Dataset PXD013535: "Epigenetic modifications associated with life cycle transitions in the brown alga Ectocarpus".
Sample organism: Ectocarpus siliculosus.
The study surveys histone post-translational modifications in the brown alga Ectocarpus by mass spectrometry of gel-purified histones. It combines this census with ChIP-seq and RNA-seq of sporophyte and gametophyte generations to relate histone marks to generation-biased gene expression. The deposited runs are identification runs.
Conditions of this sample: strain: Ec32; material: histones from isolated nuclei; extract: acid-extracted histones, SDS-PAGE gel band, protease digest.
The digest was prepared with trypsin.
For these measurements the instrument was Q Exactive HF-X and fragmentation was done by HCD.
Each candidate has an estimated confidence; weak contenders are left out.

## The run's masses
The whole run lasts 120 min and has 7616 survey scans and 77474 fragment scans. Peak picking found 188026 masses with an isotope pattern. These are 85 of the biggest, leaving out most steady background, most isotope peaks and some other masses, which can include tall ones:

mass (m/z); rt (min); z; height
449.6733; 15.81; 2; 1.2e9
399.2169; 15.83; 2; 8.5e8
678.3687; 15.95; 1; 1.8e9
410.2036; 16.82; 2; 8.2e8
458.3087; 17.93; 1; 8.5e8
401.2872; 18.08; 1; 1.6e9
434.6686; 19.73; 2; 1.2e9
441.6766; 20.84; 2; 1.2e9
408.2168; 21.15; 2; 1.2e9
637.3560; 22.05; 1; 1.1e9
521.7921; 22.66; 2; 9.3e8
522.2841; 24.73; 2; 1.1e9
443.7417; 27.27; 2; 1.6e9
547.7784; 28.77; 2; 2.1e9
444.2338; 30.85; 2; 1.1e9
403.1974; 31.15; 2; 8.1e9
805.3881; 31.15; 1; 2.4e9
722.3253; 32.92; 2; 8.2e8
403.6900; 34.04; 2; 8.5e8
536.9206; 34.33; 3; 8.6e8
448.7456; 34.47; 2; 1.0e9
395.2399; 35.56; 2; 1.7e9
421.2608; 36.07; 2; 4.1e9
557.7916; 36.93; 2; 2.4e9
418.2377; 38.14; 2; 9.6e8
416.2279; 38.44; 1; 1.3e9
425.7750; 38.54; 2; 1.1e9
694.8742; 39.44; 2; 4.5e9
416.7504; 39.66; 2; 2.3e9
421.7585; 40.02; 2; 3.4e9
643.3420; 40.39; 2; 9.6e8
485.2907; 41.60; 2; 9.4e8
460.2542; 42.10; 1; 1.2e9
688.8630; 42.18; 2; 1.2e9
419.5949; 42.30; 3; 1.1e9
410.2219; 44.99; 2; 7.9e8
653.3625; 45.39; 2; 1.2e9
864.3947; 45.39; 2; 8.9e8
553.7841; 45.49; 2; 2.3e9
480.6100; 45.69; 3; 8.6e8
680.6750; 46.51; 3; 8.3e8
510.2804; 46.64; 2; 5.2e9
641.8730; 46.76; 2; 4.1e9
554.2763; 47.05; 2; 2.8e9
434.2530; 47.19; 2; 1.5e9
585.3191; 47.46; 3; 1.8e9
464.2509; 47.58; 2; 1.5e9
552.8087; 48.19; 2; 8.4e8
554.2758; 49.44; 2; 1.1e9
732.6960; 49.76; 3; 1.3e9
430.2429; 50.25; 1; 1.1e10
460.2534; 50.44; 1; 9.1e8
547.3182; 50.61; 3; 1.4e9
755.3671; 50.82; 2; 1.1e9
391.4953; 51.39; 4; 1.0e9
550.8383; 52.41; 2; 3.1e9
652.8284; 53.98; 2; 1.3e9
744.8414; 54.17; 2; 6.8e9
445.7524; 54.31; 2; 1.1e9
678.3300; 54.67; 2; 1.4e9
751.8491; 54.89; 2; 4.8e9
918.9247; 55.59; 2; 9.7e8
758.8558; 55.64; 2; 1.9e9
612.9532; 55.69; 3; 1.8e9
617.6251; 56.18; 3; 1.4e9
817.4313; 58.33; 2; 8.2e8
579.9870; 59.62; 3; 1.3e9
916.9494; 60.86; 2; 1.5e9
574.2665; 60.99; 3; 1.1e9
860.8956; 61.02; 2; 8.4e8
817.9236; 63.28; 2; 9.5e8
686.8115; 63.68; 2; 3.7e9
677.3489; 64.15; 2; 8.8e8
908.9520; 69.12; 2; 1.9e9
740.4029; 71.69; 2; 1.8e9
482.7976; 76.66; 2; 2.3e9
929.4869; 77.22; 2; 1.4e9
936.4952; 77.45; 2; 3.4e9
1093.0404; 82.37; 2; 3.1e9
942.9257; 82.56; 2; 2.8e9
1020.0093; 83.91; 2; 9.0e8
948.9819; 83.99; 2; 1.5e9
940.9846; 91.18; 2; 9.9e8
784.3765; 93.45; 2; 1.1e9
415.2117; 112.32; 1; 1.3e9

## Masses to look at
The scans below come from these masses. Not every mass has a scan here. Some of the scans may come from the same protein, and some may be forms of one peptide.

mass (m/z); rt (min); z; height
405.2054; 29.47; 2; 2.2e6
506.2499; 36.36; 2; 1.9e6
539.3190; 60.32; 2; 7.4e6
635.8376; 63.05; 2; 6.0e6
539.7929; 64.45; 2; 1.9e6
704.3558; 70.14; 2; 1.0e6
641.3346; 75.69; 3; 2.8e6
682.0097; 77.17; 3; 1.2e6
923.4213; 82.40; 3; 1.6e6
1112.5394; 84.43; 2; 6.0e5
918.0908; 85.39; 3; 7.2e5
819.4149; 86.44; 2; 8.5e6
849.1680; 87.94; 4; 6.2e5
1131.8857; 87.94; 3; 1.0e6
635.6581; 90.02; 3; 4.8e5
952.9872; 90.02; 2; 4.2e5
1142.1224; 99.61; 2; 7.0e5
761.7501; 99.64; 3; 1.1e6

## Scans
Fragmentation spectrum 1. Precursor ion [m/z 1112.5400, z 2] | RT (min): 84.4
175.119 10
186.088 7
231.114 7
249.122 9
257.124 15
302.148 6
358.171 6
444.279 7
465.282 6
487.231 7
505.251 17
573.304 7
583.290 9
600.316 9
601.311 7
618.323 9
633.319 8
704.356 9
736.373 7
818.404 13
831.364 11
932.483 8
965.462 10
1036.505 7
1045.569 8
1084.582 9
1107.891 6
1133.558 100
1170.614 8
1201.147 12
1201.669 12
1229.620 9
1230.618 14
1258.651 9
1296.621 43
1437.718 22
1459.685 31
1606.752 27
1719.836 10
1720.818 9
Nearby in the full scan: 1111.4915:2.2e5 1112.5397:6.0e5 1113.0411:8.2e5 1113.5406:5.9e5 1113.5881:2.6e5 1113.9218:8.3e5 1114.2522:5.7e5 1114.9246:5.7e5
Assigned peaks: 186.09 int(GQ), 231.11 b2-H2O, 249.12 b2, 257.12 int(AGQ), 302.15 b3-H2O, 358.17 int(TAGQ), 487.23 b5-H2O, 600.32 b6-H2O, 618.32 b6, 633.32 y6, 704.36 y7, 818.40 y8, 965.46 y9, 1036.51 y10, 1133.56 y11, 1296.62 y12, 1459.69 y13, 1606.75 y14
Potential peptides:
1) FTAGQLFYYPAFNAQSDGVK | 99%
Protein: Uncharacterized protein (Esi_0193_0019, D7FPJ3)

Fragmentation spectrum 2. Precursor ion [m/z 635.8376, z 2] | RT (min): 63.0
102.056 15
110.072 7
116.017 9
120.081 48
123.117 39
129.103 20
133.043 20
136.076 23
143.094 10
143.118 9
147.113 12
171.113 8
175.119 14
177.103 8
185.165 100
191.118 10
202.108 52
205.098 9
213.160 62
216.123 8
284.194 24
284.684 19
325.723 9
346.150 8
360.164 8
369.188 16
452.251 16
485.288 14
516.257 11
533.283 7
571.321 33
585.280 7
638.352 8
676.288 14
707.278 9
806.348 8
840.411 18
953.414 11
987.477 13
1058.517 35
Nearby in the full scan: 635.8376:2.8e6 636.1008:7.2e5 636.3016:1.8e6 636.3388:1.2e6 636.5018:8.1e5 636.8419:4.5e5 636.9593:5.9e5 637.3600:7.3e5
Assigned peaks: 120.08 F immonium, 129.10 y1-H2O, 143.12 int(VA-CO), 147.11 y1, 171.11 int(VA), 185.17 a2, 213.16 b2, 284.19 b3, 452.25 y4, 638.35 y6, 840.41 y8, 987.48 y9, 1058.52 y10
Potential peptides:
1) IVAFSDSVSFAK | 99%
Protein: NAD(P)-binding domain-containing protein (Esi_0159_0056, D7FLF1)

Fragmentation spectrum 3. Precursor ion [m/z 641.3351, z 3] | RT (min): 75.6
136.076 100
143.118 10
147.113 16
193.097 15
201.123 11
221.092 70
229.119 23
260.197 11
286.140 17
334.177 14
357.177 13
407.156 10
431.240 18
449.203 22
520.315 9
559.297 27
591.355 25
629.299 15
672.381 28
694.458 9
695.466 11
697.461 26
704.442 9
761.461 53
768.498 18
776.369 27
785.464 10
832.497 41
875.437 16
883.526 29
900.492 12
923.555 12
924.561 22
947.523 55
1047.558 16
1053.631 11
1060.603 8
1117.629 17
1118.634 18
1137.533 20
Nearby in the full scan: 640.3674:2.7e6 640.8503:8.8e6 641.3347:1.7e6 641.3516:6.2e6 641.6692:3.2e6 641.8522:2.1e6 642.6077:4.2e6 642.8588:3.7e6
Assigned peaks: 431.24 y4, 559.30 y5, 629.30 b5, 672.38 y6, 776.37 b6, 785.46 y7, 875.44 b7, 900.49 y8, 1047.56 y9, 1137.53 b9
Potential peptides:
1) QRTDQFVFDILQAQGR | 99%
Protein: NAD(P)-binding domain-containing protein (Esi_0159_0056, D7FLF1)
Further peaks fit a co-eluting peptide: YGLDAGLAM[Oxidation]IIK/2 at m/z 640.85, with 147.11 y1, 221.09 b2, 260.20 y2, 334.18 b3, 449.20 b4, 520.32 y4, 591.36 y5, 704.44 y6, 761.46 y7, 832.50 y8, 947.52 y9, 1060.60 y10, 1117.63 y11

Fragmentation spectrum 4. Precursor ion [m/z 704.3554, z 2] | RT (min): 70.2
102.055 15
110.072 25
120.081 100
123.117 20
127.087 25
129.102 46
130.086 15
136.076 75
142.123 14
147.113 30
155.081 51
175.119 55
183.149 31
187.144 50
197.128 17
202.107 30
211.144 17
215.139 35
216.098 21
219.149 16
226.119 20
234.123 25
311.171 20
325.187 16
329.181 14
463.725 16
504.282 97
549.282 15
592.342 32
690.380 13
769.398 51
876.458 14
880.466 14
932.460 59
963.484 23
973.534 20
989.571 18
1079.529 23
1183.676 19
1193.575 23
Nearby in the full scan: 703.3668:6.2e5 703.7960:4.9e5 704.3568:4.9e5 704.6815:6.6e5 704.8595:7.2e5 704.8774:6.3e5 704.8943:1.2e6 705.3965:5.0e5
Assigned peaks: 120.08 F immonium, 136.08 Y immonium, 175.12 y1, 187.14 a2, 197.13 b2-H2O, 215.14 b2, 216.10 int(TN), 311.17 b3-H2O, 329.18 b3, 769.40 y6, 932.46 y7, 1079.53 y8, 1193.58 y9
Potential peptides:
1) ITNFYGNYFIR | 99%
Protein: Uncharacterized protein (Esi_0193_0019, D7FPJ3)
Further peaks fit a co-eluting peptide: GPAPLNLEIPPYK/2 at m/z 704.90, with 147.11 y1, 155.08 b2, 226.12 b3, 504.28 y4, 973.53 y8, 1183.68 y10

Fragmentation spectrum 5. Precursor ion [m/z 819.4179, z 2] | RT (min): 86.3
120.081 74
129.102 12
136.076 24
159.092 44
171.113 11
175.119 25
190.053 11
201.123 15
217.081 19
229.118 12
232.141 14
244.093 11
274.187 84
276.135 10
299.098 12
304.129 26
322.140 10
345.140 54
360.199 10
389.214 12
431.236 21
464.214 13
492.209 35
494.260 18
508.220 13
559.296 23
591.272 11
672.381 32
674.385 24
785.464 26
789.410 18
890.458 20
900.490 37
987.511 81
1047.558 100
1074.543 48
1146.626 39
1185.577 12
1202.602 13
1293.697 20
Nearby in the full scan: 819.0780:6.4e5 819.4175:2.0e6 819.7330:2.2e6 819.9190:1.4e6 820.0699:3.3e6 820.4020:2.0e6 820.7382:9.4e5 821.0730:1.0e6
Against scan 3, this peptide measures about 284.16 Da lighter. The peaks in common include scan 3's y4, y5, y6, y7, y8 and y9. Shifted by that mass: that scan's b5 to 345.14 (b3 here), b6 to 492.21 (b4 here), b7 to 591.27 (b5 here).
Assigned peaks: 120.08 F immonium, 175.12 y1, 201.12 int(DI-CO), 217.08 b2, 229.12 int(DI), 232.14 y2, 244.09 int(DQ), 276.14 int(QF), 345.14 b3, 360.20 y3, 431.24 y4, 464.21 a4, 492.21 b4, 559.30 y5, 591.27 b5, 672.38 y6, 785.46 y7, 900.49 y8, 1047.56 y9, 1146.63 y10, 1293.70 y11
Potential peptides:
1) TDQFVFDILQAQGR | 99%
Protein: NAD(P)-binding domain-containing protein (Esi_0159_0056, D7FLF1)

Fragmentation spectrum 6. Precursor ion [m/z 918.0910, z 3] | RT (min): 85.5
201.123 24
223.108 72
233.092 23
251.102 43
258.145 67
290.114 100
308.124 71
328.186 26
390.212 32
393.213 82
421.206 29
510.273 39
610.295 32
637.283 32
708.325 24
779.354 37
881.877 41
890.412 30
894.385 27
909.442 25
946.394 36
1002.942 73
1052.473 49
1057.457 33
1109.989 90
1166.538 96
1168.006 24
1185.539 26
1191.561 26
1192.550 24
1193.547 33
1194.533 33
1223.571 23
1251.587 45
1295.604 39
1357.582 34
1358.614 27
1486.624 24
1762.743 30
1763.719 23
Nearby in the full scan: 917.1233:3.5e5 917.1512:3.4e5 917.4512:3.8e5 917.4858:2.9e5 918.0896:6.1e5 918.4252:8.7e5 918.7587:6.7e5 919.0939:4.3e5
Assigned peaks: 223.11 a2, 233.09 b2-H2O, 251.10 b2, 258.15 y2-H2O, 290.11 b3-H2O, 308.12 b3, 328.19 int(LDV), 393.21 a4, 421.21 b4, 637.28 y5, 708.33 y6, 779.35 y7, 881.88 y15++, 894.39 y8, 946.39 y16++, 1002.94 y17++, 1052.47 y18++, 1057.46 y9, 1109.99 y19++, 1166.54 y20++, 1185.54 y10, 1251.59 y22++, 1357.58 y12, 1486.62 y13, 1762.74 y15
Potential peptides:
1) YSGLLDVLEFEEGDKYDAATMEEK | 99%
Protein: NAD(P)-binding domain-containing protein (Esi_0159_0056, D7FLF1)

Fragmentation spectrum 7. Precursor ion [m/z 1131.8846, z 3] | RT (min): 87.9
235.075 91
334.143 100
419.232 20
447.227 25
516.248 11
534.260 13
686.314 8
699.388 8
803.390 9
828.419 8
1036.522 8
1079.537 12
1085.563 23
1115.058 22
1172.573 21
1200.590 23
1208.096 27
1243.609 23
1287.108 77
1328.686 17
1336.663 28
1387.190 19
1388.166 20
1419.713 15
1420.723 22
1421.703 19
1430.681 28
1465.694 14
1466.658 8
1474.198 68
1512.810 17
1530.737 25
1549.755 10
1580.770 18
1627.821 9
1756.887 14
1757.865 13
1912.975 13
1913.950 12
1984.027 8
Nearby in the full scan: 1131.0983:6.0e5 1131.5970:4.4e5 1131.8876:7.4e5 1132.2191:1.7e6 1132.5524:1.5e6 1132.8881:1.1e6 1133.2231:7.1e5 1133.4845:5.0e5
Assigned peaks: 235.08 b2, 334.14 b3, 419.23 a4, 447.23 b4, 516.25 b5-H2O, 534.26 b5, 699.39 y5, 803.39 b8-H2O, 828.42 y6, 1079.54 y20++, 1085.56 y9, 1115.06 y21++, 1172.57 y22++, 1200.59 y10, 1208.10 y23++, 1243.61 y24++, 1287.11 y25++, 1328.69 y11, 1336.66 y26++, 1387.19 y27++, 1421.70 y28-H2O++, 1430.68 y28++, 1465.69 y29-NH3++, 1474.20 y29++, 1512.81 y13, 1530.74 y30++, 1627.82 y14, 1756.89 y15, 1912.98 y17, 1984.03 y18
Potential peptides:
1) SM[Oxidation]VISSTVSAADASSAGVEDALKDSGLEYTFIR | 99%
Protein: NAD(P)-binding domain-containing protein (Esi_0159_0056, D7FLF1)

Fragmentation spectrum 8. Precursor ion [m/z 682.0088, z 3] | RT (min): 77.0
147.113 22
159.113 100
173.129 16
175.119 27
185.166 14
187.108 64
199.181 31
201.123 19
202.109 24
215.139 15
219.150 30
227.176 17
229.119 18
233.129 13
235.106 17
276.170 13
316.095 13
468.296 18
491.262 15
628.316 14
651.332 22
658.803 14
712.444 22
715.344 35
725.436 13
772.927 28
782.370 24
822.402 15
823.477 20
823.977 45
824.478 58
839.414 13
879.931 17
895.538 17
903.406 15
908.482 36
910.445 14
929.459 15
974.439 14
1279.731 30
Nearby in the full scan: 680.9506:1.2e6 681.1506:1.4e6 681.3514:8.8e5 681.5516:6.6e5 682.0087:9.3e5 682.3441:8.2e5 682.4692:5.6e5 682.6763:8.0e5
Assigned peaks: 159.11 a2, 175.12 y1, 187.11 b2, 276.17 y2, 491.26 y4, 628.32 y5, 658.80 y11++, 715.34 y12++, 822.40 y14++, 839.41 y7-CH4SO, 879.93 y15++, 903.41 y7, 910.45 y8-CH4SO, 929.46 y16++, 974.44 y8
Potential peptides:
1) SVVDTLLDNLAQM[Oxidation]HSQTR | 99%
Protein: Uncharacterized protein (Esi_0193_0019, D7FPJ3)

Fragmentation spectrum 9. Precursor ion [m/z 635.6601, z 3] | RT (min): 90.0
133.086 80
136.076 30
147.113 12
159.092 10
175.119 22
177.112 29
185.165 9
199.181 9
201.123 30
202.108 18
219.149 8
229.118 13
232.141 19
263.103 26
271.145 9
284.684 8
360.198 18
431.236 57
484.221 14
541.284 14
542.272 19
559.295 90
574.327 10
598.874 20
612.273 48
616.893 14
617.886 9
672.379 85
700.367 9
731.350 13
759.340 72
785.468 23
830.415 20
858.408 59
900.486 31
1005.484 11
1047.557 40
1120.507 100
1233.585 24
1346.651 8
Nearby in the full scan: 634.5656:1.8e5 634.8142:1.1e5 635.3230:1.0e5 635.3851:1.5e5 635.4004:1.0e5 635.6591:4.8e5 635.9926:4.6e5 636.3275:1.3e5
Relative to scan 3, this peptide measures about 17.03 Da lighter. The peaks in common include scan 3's y4, y5, y6, y7, y8 and y9. Shifted by that mass: that scan's b5 to 612.27, b6 to 759.34, b7 to 858.41, b9 to 1120.51.
Assigned peaks: 175.12 y1, 201.12 int(DI-CO), 229.12 int(DI), 232.14 y2, 263.10 int(FD), 360.20 y3, 431.24 y4, 484.22 b4, 542.27 y5-NH3, 559.30 y5, 612.27 b5, 672.38 y6, 731.35 a6, 759.34 b6, 785.47 y7, 830.42 a7, 858.41 b7, 900.49 y8, 1005.48 b8, 1047.56 y9, 1120.51 b9, 1233.59 b10
Potential peptides:
1) [Gln->pyro-Glu]-QRTDQFVFDILQAQGR | 99%
Protein: NAD(P)-binding domain-containing protein (Esi_0159_0056, D7FLF1)

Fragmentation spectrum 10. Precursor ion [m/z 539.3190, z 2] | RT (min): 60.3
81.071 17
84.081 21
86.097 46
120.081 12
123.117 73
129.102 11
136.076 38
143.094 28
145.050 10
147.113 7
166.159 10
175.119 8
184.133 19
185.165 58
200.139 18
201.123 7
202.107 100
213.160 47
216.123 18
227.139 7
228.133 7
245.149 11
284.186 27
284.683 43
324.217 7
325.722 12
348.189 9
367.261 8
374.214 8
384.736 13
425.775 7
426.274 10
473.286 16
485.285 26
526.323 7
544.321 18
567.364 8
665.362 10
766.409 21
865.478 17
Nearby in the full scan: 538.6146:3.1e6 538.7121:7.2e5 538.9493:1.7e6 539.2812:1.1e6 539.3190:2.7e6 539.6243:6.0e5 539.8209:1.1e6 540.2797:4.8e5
Assigned peaks: 84.08 K-NH3 immonium, 86.10 L/I immonium, 120.08 F immonium, 129.10 y1-H2O, 147.11 y1, 185.17 a2, 213.16 b2, 348.19 y3, 665.36 y6, 766.41 y7, 865.48 y8
Potential peptides:
1) VLVTGFLNSK | 99%
Protein: NAD(P)-binding domain-containing protein (Esi_0159_0056, D7FLF1)

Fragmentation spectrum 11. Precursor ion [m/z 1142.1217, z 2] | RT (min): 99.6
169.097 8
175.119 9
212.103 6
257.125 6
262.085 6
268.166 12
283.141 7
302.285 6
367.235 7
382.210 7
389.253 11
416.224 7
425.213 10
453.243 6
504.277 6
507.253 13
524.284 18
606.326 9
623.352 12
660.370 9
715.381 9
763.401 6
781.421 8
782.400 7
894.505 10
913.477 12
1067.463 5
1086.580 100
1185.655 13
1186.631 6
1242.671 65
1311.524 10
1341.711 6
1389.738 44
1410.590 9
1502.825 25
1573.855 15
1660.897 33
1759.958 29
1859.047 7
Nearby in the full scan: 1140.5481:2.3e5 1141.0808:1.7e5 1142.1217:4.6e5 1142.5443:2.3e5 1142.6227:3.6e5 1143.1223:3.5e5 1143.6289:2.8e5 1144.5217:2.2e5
Assigned peaks: 169.10 int(PA), 175.12 y1, 212.10 int(NP), 257.13 b3, 268.17 int(PAV), 283.14 int(ANP), 367.24 int(PAVV), 382.21 int(NPAV), 389.25 y3, 425.21 b5, 504.28 y4, 507.25 b6-NH3, 524.28 b6, 606.33 b7-NH3, 623.35 b7, 660.37 y6, 781.42 b9, 894.51 b10, 1086.58 y10, 1185.66 y11, 1242.67 y12, 1389.74 y13, 1502.83 y14, 1573.86 y15, 1660.90 y16, 1759.96 y17, 1859.05 y18
Potential peptides:
1) AANPAVVSALFGVPSLEGVDLTR | 99%
Protein: Uncharacterized protein (Esi_0193_0019, D7FPJ3)

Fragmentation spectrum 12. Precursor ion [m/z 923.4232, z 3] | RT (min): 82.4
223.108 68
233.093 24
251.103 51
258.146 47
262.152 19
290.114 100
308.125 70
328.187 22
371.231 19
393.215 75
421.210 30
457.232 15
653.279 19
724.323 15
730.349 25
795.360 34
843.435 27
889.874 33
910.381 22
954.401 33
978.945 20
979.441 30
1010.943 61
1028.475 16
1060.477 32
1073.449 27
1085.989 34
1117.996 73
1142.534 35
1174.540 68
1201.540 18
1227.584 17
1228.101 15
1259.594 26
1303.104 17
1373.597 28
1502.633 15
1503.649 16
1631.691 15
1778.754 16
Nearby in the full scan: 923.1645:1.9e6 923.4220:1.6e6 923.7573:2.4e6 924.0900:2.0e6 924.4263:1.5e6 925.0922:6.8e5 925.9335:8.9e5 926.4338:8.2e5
Relative to scan 6, this peptide measures about 16.00 Da heavier. The peaks in common include that scan's b2, b3 and b4. Shifted by that mass: scan 6's y5 to 653.28, y6 to 724.32, y7 to 795.36, y8 to 910.38, y9 to 1073.45.
Assigned peaks: 223.11 a2, 233.09 b2-H2O, 251.10 b2, 258.15 y2-H2O, 290.11 b3-H2O, 308.13 b3, 328.19 int(LDV), 371.23 int(SGLL), 393.22 a4, 421.21 b4, 457.23 int(DVLE), 653.28 y5, 724.32 y6, 795.36 y7, 889.87 y15++, 910.38 y8, 954.40 y16++, 978.95 b17-NH3++, 979.44 b17-NH3++ iso1, 1010.94 y17++, 1028.48 y18-CH4SO++, 1060.48 y18++, 1073.45 y9, 1085.99 y19-CH4SO++, 1118.00 y19++, 1142.53 y20-CH4SO++, 1174.54 y20++, 1201.54 y10, 1227.58 y22-CH4SO++, 1259.59 y22++, 1303.10 y23++, 1373.60 y12, 1502.63 y13, 1503.65 y13 iso1, 1631.69 y14, 1778.75 y15
Potential peptides:
1) YSGLLDVLEFEEGDKYDAATM[Oxidation]EEK | 99%
Protein: NAD(P)-binding domain-containing protein (Esi_0159_0056, D7FLF1)

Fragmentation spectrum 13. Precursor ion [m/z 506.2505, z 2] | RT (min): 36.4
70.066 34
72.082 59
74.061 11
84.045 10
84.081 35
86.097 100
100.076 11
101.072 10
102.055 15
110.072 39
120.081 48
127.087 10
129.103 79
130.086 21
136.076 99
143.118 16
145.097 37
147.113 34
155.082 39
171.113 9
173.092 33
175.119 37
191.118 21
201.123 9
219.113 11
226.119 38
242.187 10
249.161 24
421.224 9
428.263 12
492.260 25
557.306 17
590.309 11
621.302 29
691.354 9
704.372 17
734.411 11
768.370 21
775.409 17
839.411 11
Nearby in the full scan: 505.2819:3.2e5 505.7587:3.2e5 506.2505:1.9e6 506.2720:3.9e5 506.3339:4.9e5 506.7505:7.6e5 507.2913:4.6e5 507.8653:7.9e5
Assigned peaks: 72.08 V immonium, 74.06 T immonium, 84.05 E-H2O immonium, 102.06 E immonium, 120.08 F immonium, 145.10 a2, 155.08 b2-H2O, 173.09 b2, 175.12 y1, 226.12 b3-H2O, 421.22 y3, 428.26 y4-CH4SO, 492.26 y4, 557.31 y5-CH4SO, 621.30 y5, 704.37 y6-CH4SO, 768.37 y6, 775.41 y7-CH4SO, 839.41 y7
Potential peptides:
1) ATAFEAVM[Oxidation]R | 99%
Protein: Uncharacterized protein (Esi_0193_0019, D7FPJ3)

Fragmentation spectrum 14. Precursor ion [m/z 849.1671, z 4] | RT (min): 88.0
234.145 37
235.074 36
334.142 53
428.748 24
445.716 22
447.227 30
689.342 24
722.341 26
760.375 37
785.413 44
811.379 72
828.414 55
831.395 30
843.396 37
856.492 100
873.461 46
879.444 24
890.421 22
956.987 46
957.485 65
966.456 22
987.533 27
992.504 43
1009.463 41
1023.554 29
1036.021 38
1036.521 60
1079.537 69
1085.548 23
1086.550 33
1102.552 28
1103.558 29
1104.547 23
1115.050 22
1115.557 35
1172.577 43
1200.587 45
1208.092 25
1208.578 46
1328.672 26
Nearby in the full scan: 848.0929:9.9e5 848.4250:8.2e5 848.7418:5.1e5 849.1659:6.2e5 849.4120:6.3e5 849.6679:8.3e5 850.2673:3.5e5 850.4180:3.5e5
Same neutral mass as scan 7, at another charge and at about the same time. The peaks in common include that scan's y6, y9, y10, y11, y20++, y21++, y22++ and y23++.
Assigned peaks: 235.07 b2, 334.14 b3, 447.23 b4, 722.34 b7, 828.41 y6, 890.42 b9-H2O, 956.99 y17++, 957.49 y17++ iso1, 992.50 y18++, 1036.02 y19++, 1036.52 y19++ iso1, 1079.54 y20++, 1085.55 y9, 1115.05 y21++, 1115.56 y21++ iso1, 1172.58 y22++, 1200.59 y10, 1208.09 y23++, 1328.67 y11
Potential peptides:
1) SM[Oxidation]VISSTVSAADASSAGVEDALKDSGLEYTFIR | 90%
Protein: NAD(P)-binding domain-containing protein (Esi_0159_0056, D7FLF1)

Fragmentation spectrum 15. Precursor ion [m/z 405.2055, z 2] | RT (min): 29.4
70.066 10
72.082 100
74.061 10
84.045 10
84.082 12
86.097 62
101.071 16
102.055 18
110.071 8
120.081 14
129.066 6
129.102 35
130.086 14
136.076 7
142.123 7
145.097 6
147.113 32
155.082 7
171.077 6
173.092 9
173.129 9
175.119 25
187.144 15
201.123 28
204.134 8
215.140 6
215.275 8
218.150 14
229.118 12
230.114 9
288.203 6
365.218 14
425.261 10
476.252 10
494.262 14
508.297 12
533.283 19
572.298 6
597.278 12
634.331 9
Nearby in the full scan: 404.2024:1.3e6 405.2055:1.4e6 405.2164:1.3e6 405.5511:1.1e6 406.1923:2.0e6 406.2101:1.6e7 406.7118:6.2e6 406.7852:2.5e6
Assigned peaks: 72.08 V immonium, 84.05 E-H2O immonium, 84.08 K-NH3 immonium, 102.06 a1, 120.08 F immonium, 129.10 y1-H2O, 130.09 y1-NH3, 147.11 y1, 201.12 y2-NH3, 218.15 y2, 229.12 int(VE), 365.22 y3, 476.25 y4-H2O, 494.26 y4
Potential peptides:
1) ESVEFAK | 85%
Protein: NAD(P)-binding domain-containing protein (Esi_0159_0056, D7FLF1)

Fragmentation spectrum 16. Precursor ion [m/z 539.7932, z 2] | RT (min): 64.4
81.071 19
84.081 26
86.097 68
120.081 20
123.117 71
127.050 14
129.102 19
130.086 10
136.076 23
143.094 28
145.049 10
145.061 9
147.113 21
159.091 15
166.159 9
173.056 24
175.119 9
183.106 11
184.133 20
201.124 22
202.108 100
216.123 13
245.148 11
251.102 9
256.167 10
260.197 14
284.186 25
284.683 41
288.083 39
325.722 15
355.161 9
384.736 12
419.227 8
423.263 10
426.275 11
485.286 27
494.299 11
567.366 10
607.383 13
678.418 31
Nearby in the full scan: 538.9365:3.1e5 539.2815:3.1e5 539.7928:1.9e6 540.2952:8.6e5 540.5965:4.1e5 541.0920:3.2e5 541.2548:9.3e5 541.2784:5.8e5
Assigned peaks: 84.08 K-NH3 immonium, 86.10 L/I immonium, 129.10 y1-H2O, 130.09 y1-NH3, 136.08 Y immonium, 145.06 a2, 147.11 y1, 173.06 b2, 256.17 int(ALA), 260.20 y2, 288.08 b3, 419.23 int(ALAY), 423.26 y3, 494.30 y4, 607.38 y5, 678.42 y6
Potential peptides:
1) GDDIALAYLK | 99%
Protein: NAD(P)-binding domain-containing protein (Esi_0159_0056, D7FLF1)

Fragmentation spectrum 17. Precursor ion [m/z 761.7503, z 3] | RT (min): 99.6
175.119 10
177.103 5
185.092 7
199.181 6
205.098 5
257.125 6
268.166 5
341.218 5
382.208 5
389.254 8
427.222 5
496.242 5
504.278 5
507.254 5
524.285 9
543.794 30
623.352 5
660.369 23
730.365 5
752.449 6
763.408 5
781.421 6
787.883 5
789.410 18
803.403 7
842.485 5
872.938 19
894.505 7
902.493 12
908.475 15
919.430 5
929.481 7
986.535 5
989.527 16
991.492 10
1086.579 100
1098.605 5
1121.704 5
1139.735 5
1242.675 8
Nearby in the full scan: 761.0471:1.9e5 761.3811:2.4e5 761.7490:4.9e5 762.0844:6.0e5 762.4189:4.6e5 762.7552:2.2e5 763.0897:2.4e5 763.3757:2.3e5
Same neutral mass as scan 11, at another charge and at about the same time. The peaks in common include that scan's b9, b10, y1, y3, y4, y6, y10 and y12.
Assigned peaks: 175.12 y1, 177.10 int(FG-CO), 185.09 int(PS), 205.10 int(FG), 257.13 b3, 268.17 int(PAV), 382.21 int(NPAV), 389.25 y3, 427.22 int(PSLE), 504.28 y4, 507.25 b6-NH3, 524.29 b6, 543.79 y10++, 623.35 b7, 660.37 y6, 763.41 b9-H2O, 781.42 b9, 789.41 y7, 894.51 b10, 902.49 y8, 989.53 y9, 1086.58 y10, 1098.61 b12, 1242.68 y12
Potential peptides:
1) AANPAVVSALFGVPSLEGVDLTR | 99%
Protein: Uncharacterized protein (Esi_0193_0019, D7FPJ3)

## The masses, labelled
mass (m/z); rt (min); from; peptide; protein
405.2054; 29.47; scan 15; ESVEFAK; NAD(P)-binding domain-containing protein (D7FLF1)
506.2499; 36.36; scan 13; ATAFEAVM[Oxidation]R; Uncharacterized protein (D7FPJ3)
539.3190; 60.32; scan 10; VLVTGFLNSK; NAD(P)-binding domain-containing protein (D7FLF1)
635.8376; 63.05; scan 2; IVAFSDSVSFAK; NAD(P)-binding domain-containing protein (D7FLF1)
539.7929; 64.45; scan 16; GDDIALAYLK; NAD(P)-binding domain-containing protein (D7FLF1)
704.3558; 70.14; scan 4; ITNFYGNYFIR; Uncharacterized protein (D7FPJ3)
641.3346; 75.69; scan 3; QRTDQFVFDILQAQGR; NAD(P)-binding domain-containing protein (D7FLF1)
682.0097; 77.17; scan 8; SVVDTLLDNLAQM[Oxidation]HSQTR; Uncharacterized protein (D7FPJ3)
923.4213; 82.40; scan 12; YSGLLDVLEFEEGDKYDAATM[Oxidation]EEK; NAD(P)-binding domain-containing protein (D7FLF1)
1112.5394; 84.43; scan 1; FTAGQLFYYPAFNAQSDGVK; Uncharacterized protein (D7FPJ3)
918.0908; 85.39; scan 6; YSGLLDVLEFEEGDKYDAATMEEK; NAD(P)-binding domain-containing protein (D7FLF1)
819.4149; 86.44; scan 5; TDQFVFDILQAQGR; NAD(P)-binding domain-containing protein (D7FLF1)
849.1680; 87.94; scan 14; SM[Oxidation]VISSTVSAADASSAGVEDALKDSGLEYTFIR; NAD(P)-binding domain-containing protein (D7FLF1)
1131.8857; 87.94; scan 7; SM[Oxidation]VISSTVSAADASSAGVEDALKDSGLEYTFIR; NAD(P)-binding domain-containing protein (D7FLF1)
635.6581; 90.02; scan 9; [Gln->pyro-Glu]-QRTDQFVFDILQAQGR; NAD(P)-binding domain-containing protein (D7FLF1)
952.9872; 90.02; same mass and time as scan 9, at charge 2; [Gln->pyro-Glu]-QRTDQFVFDILQAQGR; NAD(P)-binding domain-containing protein (D7FLF1)
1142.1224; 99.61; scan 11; AANPAVVSALFGVPSLEGVDLTR; Uncharacterized protein (D7FPJ3)
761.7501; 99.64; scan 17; AANPAVVSALFGVPSLEGVDLTR; Uncharacterized protein (D7FPJ3)

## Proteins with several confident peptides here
- Scans 1, 4, 8, 11, 13 and 17: 5 peptides of Uncharacterized protein (Esi_0193_0019, D7FPJ3). These scans cover residues 398-415, 514-533, 545-553, 562-572 and 822-844 of its 925 residues.
- Scans 2, 3, 5, 6, 7, 9, 10, 12, 14, 15 and 16: 8 peptides of NAD(P)-binding domain-containing protein (Esi_0159_0056, D7FLF1). These scans cover residues 64-89, 93-104, 114-137, 156-162, 168-200 and 255-264 of its 478 residues.